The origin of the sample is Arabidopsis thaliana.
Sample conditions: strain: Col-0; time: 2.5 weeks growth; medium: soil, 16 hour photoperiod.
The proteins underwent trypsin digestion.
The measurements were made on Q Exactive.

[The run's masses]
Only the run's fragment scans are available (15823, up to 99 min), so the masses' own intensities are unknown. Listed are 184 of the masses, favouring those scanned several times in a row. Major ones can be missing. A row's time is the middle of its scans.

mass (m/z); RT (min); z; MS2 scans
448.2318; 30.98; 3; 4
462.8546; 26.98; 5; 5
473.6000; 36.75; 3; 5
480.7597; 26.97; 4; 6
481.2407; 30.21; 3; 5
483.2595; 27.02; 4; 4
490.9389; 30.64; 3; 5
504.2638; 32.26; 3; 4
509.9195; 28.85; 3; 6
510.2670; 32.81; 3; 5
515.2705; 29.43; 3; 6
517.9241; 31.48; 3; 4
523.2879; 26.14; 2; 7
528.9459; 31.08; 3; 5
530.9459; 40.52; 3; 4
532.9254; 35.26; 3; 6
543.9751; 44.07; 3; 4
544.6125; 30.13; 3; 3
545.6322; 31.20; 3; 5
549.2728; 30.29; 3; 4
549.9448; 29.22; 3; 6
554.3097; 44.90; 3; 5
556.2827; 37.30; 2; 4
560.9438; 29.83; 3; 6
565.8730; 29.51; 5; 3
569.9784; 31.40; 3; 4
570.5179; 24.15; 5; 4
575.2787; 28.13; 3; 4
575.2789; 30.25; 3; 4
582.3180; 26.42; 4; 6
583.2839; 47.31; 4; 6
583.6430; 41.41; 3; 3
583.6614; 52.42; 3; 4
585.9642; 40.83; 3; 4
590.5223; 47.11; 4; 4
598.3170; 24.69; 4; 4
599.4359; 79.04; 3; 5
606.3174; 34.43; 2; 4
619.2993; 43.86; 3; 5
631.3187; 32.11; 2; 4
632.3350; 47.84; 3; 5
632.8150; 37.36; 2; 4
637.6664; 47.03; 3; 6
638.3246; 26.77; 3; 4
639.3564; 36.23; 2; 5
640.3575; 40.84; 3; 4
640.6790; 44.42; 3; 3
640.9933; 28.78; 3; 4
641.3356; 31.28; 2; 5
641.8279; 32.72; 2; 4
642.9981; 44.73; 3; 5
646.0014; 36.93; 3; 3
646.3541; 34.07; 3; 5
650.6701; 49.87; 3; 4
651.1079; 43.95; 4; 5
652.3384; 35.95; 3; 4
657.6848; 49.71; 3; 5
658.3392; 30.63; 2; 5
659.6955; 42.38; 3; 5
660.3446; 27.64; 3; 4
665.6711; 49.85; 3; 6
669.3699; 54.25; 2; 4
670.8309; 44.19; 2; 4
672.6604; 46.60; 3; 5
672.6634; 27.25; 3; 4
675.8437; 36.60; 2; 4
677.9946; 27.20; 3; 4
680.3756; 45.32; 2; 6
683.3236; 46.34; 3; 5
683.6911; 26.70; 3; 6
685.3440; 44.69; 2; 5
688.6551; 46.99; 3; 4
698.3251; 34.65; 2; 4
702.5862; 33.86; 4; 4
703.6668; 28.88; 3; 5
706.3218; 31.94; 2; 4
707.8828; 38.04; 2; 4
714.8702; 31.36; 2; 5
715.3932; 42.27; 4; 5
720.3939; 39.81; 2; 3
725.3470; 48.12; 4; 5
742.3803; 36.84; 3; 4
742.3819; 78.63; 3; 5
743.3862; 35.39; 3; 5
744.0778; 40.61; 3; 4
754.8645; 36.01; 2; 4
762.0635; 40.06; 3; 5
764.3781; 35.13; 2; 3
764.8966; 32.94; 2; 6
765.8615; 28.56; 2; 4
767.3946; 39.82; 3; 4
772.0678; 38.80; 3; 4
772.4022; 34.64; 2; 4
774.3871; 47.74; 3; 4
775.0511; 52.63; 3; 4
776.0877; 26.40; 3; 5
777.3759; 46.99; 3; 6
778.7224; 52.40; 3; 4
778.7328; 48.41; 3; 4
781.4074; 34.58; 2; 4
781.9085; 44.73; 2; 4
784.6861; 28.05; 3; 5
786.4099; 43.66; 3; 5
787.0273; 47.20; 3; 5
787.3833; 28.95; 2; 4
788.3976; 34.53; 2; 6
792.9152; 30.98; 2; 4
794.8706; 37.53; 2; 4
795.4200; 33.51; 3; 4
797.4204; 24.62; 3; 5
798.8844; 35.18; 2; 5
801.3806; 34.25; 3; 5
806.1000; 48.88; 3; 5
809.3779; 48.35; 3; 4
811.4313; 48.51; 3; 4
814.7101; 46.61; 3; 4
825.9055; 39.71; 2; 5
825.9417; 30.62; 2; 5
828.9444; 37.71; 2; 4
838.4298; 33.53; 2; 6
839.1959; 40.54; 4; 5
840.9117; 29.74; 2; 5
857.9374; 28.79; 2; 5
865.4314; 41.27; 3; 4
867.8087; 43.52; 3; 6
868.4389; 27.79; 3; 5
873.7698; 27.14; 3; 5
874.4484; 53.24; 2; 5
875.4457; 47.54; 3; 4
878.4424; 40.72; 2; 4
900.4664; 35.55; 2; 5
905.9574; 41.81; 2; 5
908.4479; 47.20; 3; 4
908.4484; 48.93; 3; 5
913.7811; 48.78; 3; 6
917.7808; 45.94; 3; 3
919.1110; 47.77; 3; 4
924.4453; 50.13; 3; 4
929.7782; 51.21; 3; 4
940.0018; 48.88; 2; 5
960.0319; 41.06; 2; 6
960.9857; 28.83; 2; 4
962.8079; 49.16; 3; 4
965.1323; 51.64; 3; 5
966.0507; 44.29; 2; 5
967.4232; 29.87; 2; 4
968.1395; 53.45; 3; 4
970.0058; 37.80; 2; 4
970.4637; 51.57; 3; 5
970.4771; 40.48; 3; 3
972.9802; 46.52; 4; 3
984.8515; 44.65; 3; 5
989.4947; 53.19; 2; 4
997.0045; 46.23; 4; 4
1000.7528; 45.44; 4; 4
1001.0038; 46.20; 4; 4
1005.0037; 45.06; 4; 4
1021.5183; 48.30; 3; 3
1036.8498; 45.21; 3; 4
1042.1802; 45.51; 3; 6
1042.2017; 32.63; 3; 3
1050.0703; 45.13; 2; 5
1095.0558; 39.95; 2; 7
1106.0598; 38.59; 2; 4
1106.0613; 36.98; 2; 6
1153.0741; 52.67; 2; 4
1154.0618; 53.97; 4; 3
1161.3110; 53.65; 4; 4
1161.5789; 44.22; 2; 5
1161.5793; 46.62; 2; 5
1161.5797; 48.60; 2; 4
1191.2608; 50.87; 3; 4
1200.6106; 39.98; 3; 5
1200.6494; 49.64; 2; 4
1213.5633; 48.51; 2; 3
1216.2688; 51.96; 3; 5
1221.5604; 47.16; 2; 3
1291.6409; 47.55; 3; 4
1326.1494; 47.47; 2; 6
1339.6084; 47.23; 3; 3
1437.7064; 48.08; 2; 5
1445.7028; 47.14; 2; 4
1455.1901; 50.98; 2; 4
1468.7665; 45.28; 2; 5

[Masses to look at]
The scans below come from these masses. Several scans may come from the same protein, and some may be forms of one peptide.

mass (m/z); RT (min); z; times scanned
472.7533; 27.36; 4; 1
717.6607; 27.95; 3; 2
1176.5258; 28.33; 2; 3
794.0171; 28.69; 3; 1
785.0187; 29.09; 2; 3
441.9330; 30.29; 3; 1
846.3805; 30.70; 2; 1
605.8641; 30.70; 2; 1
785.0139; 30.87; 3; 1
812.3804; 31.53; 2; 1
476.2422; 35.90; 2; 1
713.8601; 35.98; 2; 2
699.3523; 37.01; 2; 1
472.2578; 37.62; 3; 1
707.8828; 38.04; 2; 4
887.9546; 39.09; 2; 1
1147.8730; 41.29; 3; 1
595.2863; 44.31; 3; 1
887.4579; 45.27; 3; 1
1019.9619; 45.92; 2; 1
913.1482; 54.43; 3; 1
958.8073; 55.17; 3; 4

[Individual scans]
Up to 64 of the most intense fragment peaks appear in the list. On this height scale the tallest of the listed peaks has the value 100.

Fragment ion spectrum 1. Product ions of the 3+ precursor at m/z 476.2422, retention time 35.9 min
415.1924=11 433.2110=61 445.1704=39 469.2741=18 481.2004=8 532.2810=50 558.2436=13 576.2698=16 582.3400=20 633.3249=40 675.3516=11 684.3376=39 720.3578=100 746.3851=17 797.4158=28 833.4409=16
Ions assigned: y3-H2O 415.1924, y3 433.2110, b4 481.2004, y4 532.2810, b5-H2O 576.2698, y5 633.3249, y6 720.3578, y7 833.4409
Proposed sequence: ESYTILSTVEER (99%)
Source protein: NAD(P)H-quinone oxidoreductase subunit U, chloroplastic (ndhU, Q84VQ4)

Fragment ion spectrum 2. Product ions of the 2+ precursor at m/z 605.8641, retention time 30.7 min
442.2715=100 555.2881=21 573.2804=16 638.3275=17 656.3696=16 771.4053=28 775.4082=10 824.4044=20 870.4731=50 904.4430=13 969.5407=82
Ions assigned: y4 442.2715, y6 656.3696, y7 771.4053, y8 870.4731, y9 969.5407
Proposed sequence: LKVVDVDPGLR (99%)
Source protein: Elongation factor P (EF-P) family protein (At3g08740, A0A654F590)

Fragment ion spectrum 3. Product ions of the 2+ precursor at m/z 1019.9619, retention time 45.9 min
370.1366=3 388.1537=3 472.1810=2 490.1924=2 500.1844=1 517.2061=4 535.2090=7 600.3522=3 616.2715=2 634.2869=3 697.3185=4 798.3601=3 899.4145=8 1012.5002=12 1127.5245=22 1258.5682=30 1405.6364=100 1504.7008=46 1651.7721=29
Ions assigned: b4-H2O 370.1366, b5-H2O 517.2061, b6-H2O 616.2715, b6 634.2869, y5 697.3185, y6 798.3601, y7 899.4145, y8 1012.5002, y9 1127.5245, y10 1258.5682, y11 1405.6364, y12 1504.7008, y13 1651.7721
Proposed sequence: DGSQFVFMDLTTYEETR (99%)
Source protein: Elongation factor P (EF-P) family protein (At3g08740, A0A654F590)

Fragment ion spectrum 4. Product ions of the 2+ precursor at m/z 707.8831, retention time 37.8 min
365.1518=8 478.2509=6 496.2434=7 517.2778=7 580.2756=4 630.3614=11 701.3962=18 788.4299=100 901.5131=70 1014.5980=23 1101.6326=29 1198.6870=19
Ions assigned: b5-H2O 496.2434, y4 517.2778, y5 630.3614, y6 701.3962, y7 788.4299, y8 901.5131, y9 1014.5980, y10 1101.6326, y11 1198.6870
Proposed sequence: ESPSLISALNVER (99%)
Source protein: NAD(P)H-quinone oxidoreductase subunit U, chloroplastic (ndhU, Q84VQ4)

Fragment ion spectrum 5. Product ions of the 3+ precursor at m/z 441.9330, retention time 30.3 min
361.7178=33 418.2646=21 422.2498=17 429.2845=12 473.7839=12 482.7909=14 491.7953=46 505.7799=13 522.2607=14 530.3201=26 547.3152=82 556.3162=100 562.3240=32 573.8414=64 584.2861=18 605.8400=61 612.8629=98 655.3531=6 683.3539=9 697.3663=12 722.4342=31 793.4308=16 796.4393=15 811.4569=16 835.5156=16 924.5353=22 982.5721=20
Ions assigned: y6++ 361.7178, y7++ 418.2646, internal H[Carbamidomethyl]VK 422.2498, y4 429.2845, y8++ 491.7953, y9-H2O++ 547.3152, y9++ 556.3162, internal EFLH[Carbamidomethyl] 584.2861, y10++ 612.8629, y6 722.4342, b6 796.4393, y7 835.5156, y8 982.5721
Proposed sequence: VLEFLH[Carbamidomethyl]VKPGK (85%)
Source protein: Elongation factor P (EF-P) family protein (At3g08740, A0A654F590)

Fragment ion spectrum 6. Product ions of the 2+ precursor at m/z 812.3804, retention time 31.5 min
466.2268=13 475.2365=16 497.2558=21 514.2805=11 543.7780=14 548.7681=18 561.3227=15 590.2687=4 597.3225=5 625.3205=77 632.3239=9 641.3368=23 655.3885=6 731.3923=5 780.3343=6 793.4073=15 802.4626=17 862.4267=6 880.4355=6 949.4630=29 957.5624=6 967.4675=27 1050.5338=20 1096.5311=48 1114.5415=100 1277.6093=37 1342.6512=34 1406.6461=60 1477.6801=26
Ions assigned: b9-H2O++ 475.2365, b4 497.2558, b10-H2O++ 548.7681, a5 597.3225, b5 625.3205, b7 793.4073, b8-H2O 862.4267, b8 880.4355, b9-H2O 949.4630, b9 967.4675, b10-CH4SO 1050.5338, b10-H2O 1096.5311, b10 1114.5415, b11 1277.6093, b12-CH4SO 1342.6512, b12 1406.6461, b13 1477.6801
Proposed sequence: VM[Oxidation]IHQPASSFYEAQ (85%) / VMIH[Oxidation]QPASSFYEAQ (15%)
The peaks do not settle the modification site.
Source protein: Chloroplastic ATP-dependent Clp protease proteolytic subunit 1 (clpP1, P56772)

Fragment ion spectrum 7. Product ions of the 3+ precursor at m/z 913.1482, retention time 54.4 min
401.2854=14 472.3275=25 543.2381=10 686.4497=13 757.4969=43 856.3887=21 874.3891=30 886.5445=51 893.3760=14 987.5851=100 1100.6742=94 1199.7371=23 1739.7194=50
Ions assigned: y3 401.2854, y4 472.3275, y6 686.4497, y7 757.4969, b9-H2O 874.3891, y8 886.5445, y9 987.5851, y10 1100.6742, y11 1199.7371
Proposed sequence: LAESSDTSTPEGLSYVLTEATLALLR (90%)
Source protein: FLUCTUATING-LIGHT-ACCLIMATION protein 1, chloroplastic (FLAP1, Q8RWI0)

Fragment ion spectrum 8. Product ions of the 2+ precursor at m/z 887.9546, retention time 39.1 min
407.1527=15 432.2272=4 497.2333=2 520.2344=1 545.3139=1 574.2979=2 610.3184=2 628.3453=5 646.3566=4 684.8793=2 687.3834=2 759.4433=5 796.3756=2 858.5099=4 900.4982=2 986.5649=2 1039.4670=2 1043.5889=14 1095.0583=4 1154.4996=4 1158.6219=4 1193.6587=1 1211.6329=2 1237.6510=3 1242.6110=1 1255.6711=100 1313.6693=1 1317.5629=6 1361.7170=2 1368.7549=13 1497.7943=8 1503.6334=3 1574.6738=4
Ions assigned: b3 407.1527, y4 432.2272, b4 520.2344, y5 545.3139, internal PDGQVI 610.3184, y12++ 628.3453, y6 646.3566, y13++ 684.8793, y7 759.4433, y8 858.5099, y9 986.5649, y10 1043.5889, y11 1158.6219, y12-H2O 1237.6510, y12 1255.6711, y13 1368.7549, y14 1497.7943
Proposed sequence: NYELPDGQVITIGAER (99%)
Source protein: Actin-8 (ACT8, Q96293) (or a close relative)

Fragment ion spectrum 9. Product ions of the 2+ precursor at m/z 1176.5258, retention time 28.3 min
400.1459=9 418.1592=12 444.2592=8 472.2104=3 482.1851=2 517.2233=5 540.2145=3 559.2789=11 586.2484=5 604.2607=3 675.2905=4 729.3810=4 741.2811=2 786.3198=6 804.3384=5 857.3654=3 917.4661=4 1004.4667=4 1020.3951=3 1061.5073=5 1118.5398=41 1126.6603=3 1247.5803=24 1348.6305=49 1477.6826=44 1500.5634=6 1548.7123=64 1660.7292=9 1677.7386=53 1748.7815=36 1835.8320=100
Ions assigned: b4-H2O 400.1459, b4 418.1592, b5 517.2233, y5 559.2789, b6-H2O 586.2484, b6 604.2607, b7 675.2905, y7 729.3810, b8-H2O 786.3198, b8 804.3384, b9-H2O 857.3654, y9 917.4661, y11 1061.5073, y12 1118.5398, y13 1247.5803, y14 1348.6305, y15 1477.6826, y16 1548.7123, y17-NH3 1660.7292, y17 1677.7386, y18 1748.7815, y19 1835.8320
Proposed sequence: NSSEVSAEAETEGGSSTAVDEAPK (99%)
Source protein: NAD(P)H-quinone oxidoreductase subunit U, chloroplastic (ndhU, Q84VQ4)

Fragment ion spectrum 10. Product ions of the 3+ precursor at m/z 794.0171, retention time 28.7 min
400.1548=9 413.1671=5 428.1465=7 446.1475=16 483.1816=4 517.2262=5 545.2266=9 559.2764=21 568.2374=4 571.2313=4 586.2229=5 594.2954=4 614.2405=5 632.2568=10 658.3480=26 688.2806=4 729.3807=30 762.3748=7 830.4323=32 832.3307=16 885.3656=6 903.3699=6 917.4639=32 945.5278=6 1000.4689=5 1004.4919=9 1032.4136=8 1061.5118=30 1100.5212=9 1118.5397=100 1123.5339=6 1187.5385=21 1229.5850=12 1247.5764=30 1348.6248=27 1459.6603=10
Relative to scan 9, the neutral mass is about 27.99 Da heavier. Shared peaks include scan 9's y5, y7, y9, y11, y12, y13 and y14. Moved by the same mass: scan 9's b4 to 446.1475, b5 to 545.2266, b6 to 632.2568, b8 to 832.3307.
Ions assigned: internal DEAP 413.1671, b4-H2O 428.1465, b4 446.1475, a5 517.2262, b5 545.2266, y5 559.2764, b6-H2O 614.2405, b6 632.2568, y6 658.3480, y7 729.3807, y8 830.4323, b8 832.3307, b9-H2O 885.3656, b9 903.3699, y9 917.4639, y10 1004.4919, b10 1032.4136, y11 1061.5118, y12-H2O 1100.5212, y12 1118.5397, y13-H2O 1229.5850, y13 1247.5764, y14 1348.6248, y15-H2O 1459.6603
Proposed sequence: [Formyl]-NSSEVSAEAETEGGSSTAVDEAPK (60%) / NS[Formyl]SEVSAEAETEGGSSTAVDEAPK (15%) / NSS[Formyl]EVSAEAETEGGSSTAVDEAPK (15%)
The peaks do not settle the modification site.
Source protein: NAD(P)H-quinone oxidoreductase subunit U, chloroplastic (ndhU, Q84VQ4)

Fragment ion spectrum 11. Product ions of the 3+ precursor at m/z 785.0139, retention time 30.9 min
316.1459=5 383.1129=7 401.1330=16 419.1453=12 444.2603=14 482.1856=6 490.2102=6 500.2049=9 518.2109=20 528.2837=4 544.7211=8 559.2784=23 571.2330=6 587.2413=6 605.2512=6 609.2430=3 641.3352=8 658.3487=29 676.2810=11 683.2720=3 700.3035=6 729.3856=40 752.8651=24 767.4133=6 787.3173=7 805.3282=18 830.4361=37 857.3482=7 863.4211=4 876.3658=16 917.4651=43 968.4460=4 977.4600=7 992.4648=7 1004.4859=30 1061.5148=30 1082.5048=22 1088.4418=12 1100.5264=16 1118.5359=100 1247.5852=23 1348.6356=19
Compared with scan 9, the neutral mass is about 0.98 Da heavier. Shared peaks include scan 9's y5, y7, y9, y11, y12, y13 and y14. Shifted by that mass: that scan's b4 to 419.1453, b5 to 518.2109, b6 to 605.2512, b7 to 676.2810, b8 to 805.3282.
Ions assigned: b4-H2O 401.1330, b4 419.1453, b5-H2O 500.2049, b5 518.2109, y5 559.2784, b6-H2O 587.2413, b6 605.2512, y6 658.3487, b7 676.2810, y7 729.3856, b8-H2O 787.3173, b8 805.3282, y8 830.4361, b9 876.3658, y9 917.4651, y10 1004.4859, y11 1061.5148, b11-H2O 1088.4418, y12-H2O 1100.5264, y12 1118.5359, y13 1247.5852, y14 1348.6356
Proposed sequence: N[Deamidated]SSEVSAEAETEGGSSTAVDEAPK (98%)
Source protein: NAD(P)H-quinone oxidoreductase subunit U, chloroplastic (ndhU, Q84VQ4)

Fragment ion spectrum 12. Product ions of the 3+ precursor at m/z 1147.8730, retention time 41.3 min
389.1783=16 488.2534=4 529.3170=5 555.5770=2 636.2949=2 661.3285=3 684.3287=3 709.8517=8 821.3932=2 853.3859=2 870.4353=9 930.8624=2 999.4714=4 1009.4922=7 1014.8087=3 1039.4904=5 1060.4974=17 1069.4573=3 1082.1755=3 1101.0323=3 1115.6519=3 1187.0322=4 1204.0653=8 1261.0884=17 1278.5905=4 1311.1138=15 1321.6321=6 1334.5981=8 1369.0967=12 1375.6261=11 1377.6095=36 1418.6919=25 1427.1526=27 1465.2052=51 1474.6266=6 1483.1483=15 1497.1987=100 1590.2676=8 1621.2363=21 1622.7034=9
Ions assigned: y5 529.3170, y12++ 661.3285, y13++ 709.8517, y8 870.4353, y9 999.4714, y27+++ 1060.4974, y22++ 1261.0884, b10-H2O 1278.5905, y12 1321.6321, y13 1418.6919, y26-CH4SO++ 1465.2052, y26++ 1497.1987
Proposed sequence: YVWPFEVDIM[Oxidation]EPSREEPPPQEPEDVGPTR (90%)
Source protein: NAD(P)H-quinone oxidoreductase subunit U, chloroplastic (ndhU, Q84VQ4)

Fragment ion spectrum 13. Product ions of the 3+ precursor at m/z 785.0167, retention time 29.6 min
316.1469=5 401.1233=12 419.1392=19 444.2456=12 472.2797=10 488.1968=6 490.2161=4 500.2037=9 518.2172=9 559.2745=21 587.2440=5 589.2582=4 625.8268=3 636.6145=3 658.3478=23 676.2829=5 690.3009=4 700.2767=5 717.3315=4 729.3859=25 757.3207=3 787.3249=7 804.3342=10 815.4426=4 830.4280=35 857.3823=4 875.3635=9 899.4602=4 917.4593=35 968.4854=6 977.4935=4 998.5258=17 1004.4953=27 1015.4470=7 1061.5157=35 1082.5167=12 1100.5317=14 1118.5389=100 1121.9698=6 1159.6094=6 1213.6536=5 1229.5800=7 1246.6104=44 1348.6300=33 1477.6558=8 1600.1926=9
Same precursor as scan 11. Shared peaks include scan 11's y6, y7, y8, y9, y10, y11, y12 and y14.
Ions assigned: b4 419.1392, y4 444.2456, a5 490.2161, b5-H2O 500.2037, b5 518.2172, y5 559.2745, y6 658.3478, b7 676.2829, y7 729.3859, b8-H2O 787.3249, y8 830.4280, y9-H2O 899.4602, y9 917.4593, y10 1004.4953, y11 1061.5157, y12-H2O 1100.5317, y12 1118.5389, y13-H2O 1229.5800, y14 1348.6300, y15 1477.6558
Proposed sequence: N[Deamidated]SSEVSAEAETEGGSSTAVDEAPK (95%)
Source protein: NAD(P)H-quinone oxidoreductase subunit U, chloroplastic (ndhU, Q84VQ4)

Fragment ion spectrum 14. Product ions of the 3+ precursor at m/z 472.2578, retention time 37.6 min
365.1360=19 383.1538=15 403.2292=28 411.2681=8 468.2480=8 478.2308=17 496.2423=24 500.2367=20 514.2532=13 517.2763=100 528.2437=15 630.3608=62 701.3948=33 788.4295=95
The same neutral mass as scan 4, at another charge and at about the same time. The peaks in common include scan 4's y4, y5, y6 and y7.
Ions assigned: b4-H2O 383.1538, y3 403.2292, b5-H2O 496.2423, b5 514.2532, y4 517.2763, y5 630.3608, y6 701.3948, y7 788.4295
Proposed sequence: ESPSLISALNVER (99%)
Source protein: NAD(P)H-quinone oxidoreductase subunit U, chloroplastic (ndhU, Q84VQ4)

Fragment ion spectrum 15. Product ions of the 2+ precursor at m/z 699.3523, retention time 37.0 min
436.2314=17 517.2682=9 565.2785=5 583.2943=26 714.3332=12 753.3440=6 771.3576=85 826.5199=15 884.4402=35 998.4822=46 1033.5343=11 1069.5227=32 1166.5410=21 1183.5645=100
Ions assigned: y5-H2O 565.2785, y5 583.2943, y6 714.3332, y7-H2O 753.3440, y7 771.3576, y8 884.4402, y9 998.4822, y10 1069.5227, y11-NH3 1166.5410, y11 1183.5645
Proposed sequence: TINANIGMFGTMK (99%)
Source protein: ATP synthase subunit b, chloroplastic (atpF, P56759)

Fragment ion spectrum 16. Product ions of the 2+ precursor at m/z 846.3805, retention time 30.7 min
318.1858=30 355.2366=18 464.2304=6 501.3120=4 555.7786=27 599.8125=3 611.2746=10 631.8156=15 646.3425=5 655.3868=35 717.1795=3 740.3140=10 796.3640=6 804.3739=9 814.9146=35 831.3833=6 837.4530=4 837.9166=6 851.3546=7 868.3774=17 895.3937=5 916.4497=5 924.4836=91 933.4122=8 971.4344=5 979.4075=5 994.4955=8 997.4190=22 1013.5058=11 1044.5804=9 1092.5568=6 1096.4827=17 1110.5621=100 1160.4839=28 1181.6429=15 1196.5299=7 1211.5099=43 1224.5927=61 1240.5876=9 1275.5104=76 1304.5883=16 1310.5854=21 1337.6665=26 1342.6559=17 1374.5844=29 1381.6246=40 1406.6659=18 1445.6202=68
Ions assigned: b3 318.1858, y5 611.2746, y6 740.3140, y7-CH4SO 804.3739, y7-NH3 851.3546, y7 868.3774, y8-H2O 979.4075, y8 997.4190, y9-CH4SO 1096.4827, y9 1160.4839, b10-NH3 1211.5099, y10 1275.5104, y11-CH4SO 1310.5854, y11 1374.5844, y12-CH4SO 1381.6246, y12 1445.6202
Proposed sequence: FVAVDYEQEM[Oxidation]ETSK (99%)
Source protein: Actin-8 (ACT8, Q96293) (or a close relative)

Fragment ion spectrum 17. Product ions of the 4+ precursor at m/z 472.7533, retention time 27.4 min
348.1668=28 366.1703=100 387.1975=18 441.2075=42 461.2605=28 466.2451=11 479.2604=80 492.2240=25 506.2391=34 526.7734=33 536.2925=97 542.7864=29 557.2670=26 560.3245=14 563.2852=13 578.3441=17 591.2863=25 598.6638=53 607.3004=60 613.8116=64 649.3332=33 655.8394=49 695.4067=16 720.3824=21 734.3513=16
Ions assigned: b3-H2O 348.1668, b3 366.1703, b4 479.2604, internal PEHQ 492.2240, y4 506.2391, y9++ 542.7864, b5-H2O 560.3245, internal PEHQV 591.2863, y5 607.3004, y11++ 655.8394, y6 720.3824
Proposed sequence: EHVLVPEHQVLTTEEK (90%)
Source protein: DNA-directed RNA polymerases II and IV subunit 5A (NRPB5A, O81098)

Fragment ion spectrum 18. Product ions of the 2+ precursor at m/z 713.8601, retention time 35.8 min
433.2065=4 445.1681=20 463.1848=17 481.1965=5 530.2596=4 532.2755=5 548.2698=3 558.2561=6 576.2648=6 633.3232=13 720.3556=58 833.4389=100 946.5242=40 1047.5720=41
The same neutral mass as scan 1, at another charge and at about the same time. Recurring here: that scan's b4, y3, y4, y5, y6 and y7.
Ions assigned: y3 433.2065, b4-H2O 463.1848, b4 481.1965, y4 532.2755, b5-H2O 576.2648, y5 633.3232, y6 720.3556, y7 833.4389, y8 946.5242, y9 1047.5720
Proposed sequence: ESYTILSTVEER (99%)
Source protein: NAD(P)H-quinone oxidoreductase subunit U, chloroplastic (ndhU, Q84VQ4)

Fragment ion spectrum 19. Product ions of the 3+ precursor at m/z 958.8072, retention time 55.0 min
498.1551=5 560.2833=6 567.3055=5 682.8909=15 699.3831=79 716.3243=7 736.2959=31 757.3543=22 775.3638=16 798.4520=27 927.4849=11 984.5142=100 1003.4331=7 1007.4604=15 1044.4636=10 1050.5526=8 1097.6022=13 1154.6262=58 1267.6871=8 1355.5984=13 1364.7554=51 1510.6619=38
Ions assigned: nothing assigned
Proposed sequence: unassigned

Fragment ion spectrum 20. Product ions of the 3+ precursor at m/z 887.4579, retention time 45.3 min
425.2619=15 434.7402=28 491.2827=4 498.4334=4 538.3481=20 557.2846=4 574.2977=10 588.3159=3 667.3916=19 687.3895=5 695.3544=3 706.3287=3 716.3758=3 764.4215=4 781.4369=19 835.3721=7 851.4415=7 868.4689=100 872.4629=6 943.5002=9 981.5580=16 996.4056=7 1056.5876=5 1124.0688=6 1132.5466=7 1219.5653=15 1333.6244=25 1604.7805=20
Ions assigned: y3 425.2619, y7++ 434.7402, y8++ 491.2827, y4 538.3481, b5 574.2977, y5 667.3916, b6 687.3895, y6 781.4369, y7-NH3 851.4415, y7 868.4689, b8 872.4629, b9 943.5002, y8 981.5580, b10 1056.5876, y9 1132.5466, y10 1219.5653, y11 1333.6244, y14 1604.7805
Proposed sequence: VFQQALQGAIGTLNSC[Trioxidation]LSNELHLR (90%)
Source protein: ATP synthase subunit b, chloroplastic (atpF, P56759)

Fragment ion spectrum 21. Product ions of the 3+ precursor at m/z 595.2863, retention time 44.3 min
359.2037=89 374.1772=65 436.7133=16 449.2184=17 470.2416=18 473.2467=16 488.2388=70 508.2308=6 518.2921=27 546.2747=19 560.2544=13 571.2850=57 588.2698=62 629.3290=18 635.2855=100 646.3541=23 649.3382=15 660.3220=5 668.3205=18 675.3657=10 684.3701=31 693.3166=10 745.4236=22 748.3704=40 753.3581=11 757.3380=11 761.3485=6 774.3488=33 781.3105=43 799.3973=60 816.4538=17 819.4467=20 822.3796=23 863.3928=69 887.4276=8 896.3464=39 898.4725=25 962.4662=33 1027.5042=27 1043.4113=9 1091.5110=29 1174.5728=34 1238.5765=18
Ions assigned: y3 359.2037, b3 449.2184, y4-H2O 470.2416, y4 488.2388, b4 546.2747, internal WPFE 560.2544, y5-CH4SO 571.2850, internal PFEVD 588.2698, y5 635.2855, y11++ 668.3205, y6-CH4SO 684.3701, y6 748.3704, y12++ 761.3485, y7-CH4SO 799.3973, b6 822.3796, y7 863.3928, y8 962.4662, y9-CH4SO 1027.5042, y9 1091.5110, y10-CH4SO 1174.5728, y10 1238.5765
Proposed sequence: YVWPFEVDIM[Oxidation]EPSR (99%)
Source protein: NAD(P)H-quinone oxidoreductase subunit U, chloroplastic (ndhU, Q84VQ4)

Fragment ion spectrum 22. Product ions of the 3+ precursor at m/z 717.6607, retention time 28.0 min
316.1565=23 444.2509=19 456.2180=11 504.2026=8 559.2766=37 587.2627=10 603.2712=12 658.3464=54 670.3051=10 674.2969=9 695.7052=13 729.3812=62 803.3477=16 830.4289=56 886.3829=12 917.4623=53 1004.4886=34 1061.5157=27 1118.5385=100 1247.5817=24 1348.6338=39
Against scan 9, the neutral mass is about 201.08 Da lighter. Recurring here: that scan's y5, y7, y9, y11, y12, y13 and y14. Moved by the same mass: that scan's b8 to 603.2712 (b6 here).
Ions assigned: b3 316.1565, y4 444.2509, b5-H2O 456.2180, y5 559.2766, b6 603.2712, y6 658.3464, b7 674.2969, y7 729.3812, b8 803.3477, y8 830.4289, b9-H2O 886.3829, y9 917.4623, y10 1004.4886, y11 1061.5157, y12 1118.5385, y13 1247.5817, y14 1348.6338
Proposed sequence: SEVSAEAETEGGSSTAVDEAPK (99%)
Source protein: NAD(P)H-quinone oxidoreductase subunit U, chloroplastic (ndhU, Q84VQ4)

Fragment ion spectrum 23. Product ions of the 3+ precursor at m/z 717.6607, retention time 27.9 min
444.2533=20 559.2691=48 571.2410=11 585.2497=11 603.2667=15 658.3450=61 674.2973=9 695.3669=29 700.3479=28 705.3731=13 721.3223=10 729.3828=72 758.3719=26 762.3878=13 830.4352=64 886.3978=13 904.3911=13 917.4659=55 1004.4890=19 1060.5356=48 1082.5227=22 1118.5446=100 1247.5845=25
The same precursor as scan 22 and at about the same time. Recurring here: scan 22's y5, y6, y7, y8, y9, y10, y12 and y13.
Ions assigned: y4 444.2533, y5 559.2691, b6-H2O 585.2497, b6 603.2667, y6 658.3450, b7 674.2973, y7 729.3828, y8 830.4352, b9-H2O 886.3978, b9 904.3911, y9 917.4659, y10 1004.4890, y12 1118.5446, y13 1247.5845
Proposed sequence: SEVSAEAETEGGSSTAVDEAPK (99%)
Source protein: NAD(P)H-quinone oxidoreductase subunit U, chloroplastic (ndhU, Q84VQ4)

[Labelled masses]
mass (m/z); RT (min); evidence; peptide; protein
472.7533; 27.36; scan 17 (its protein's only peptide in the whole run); EHVLVPEHQVLTTEEK; NRPB5A (rests on one peptide)
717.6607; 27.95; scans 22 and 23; SEVSAEAETEGGSSTAVDEAPK; ndhU
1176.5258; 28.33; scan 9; NSSEVSAEAETEGGSSTAVDEAPK; ndhU
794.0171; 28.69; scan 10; [Formyl]-NSSEVSAEAETEGGSSTAVDEAPK (site uncertain); ndhU
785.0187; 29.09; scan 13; N[Deamidated]SSEVSAEAETEGGSSTAVDEAPK; ndhU
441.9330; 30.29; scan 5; VLEFLH[Carbamidomethyl]VKPGK; Elongation factor P (EF-P) family protein (A0A654F590)
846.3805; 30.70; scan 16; FVAVDYEQEM[Oxidation]ETSK; ACT8 (or a close relative)
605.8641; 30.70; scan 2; LKVVDVDPGLR; Elongation factor P (EF-P) family protein (A0A654F590)
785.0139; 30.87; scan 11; N[Deamidated]SSEVSAEAETEGGSSTAVDEAPK; ndhU
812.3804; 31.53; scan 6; VM[Oxidation]IHQPASSFYEAQ (site uncertain); clpP1
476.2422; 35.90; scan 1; ESYTILSTVEER; ndhU
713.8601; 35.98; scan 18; ESYTILSTVEER; ndhU
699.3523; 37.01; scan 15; TINANIGMFGTMK; atpF
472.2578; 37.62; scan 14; ESPSLISALNVER; ndhU
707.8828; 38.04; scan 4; ESPSLISALNVER; ndhU
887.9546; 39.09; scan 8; NYELPDGQVITIGAER; ACT8 (or a close relative)
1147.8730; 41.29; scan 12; YVWPFEVDIM[Oxidation]EPSREEPPPQEPEDVGPTR; ndhU
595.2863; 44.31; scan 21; YVWPFEVDIM[Oxidation]EPSR; ndhU
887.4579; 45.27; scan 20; VFQQALQGAIGTLNSC[Trioxidation]LSNELHLR; atpF
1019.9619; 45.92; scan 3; DGSQFVFMDLTTYEETR; Elongation factor P (EF-P) family protein (A0A654F590)
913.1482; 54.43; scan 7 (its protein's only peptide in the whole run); LAESSDTSTPEGLSYVLTEATLALLR; FLAP1 (rests on one peptide)
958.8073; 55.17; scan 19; unlabelled; -

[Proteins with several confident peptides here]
- Scans 1, 4, 9, 10, 11, 12, 13, 14, 18, 21, 22 and 23: 6 peptides of NAD(P)H-quinone oxidoreductase subunit U, chloroplastic (ndhU, Q84VQ4). These scans cover residues 48-84, 141-152 and 168-196 of its 218 residues.
- Scans 2, 3 and 5: 3 peptides of Elongation factor P (EF-P) family protein (At3g08740, A0A654F590). These scans cover residues 73-83, 127-143 and 182-192 of its 236 residues.
- Scans 8 and 16: 2 peptides of Actin-8 (ACT8, Q96293). These scans cover residues 220-233 and 241-256 of its 377 residues. Each could also come from a close relative.
- Scans 15 and 20: 2 peptides of ATP synthase subunit b, chloroplastic (atpF, P56759). These scans cover residues 144-180 of its 184 residues.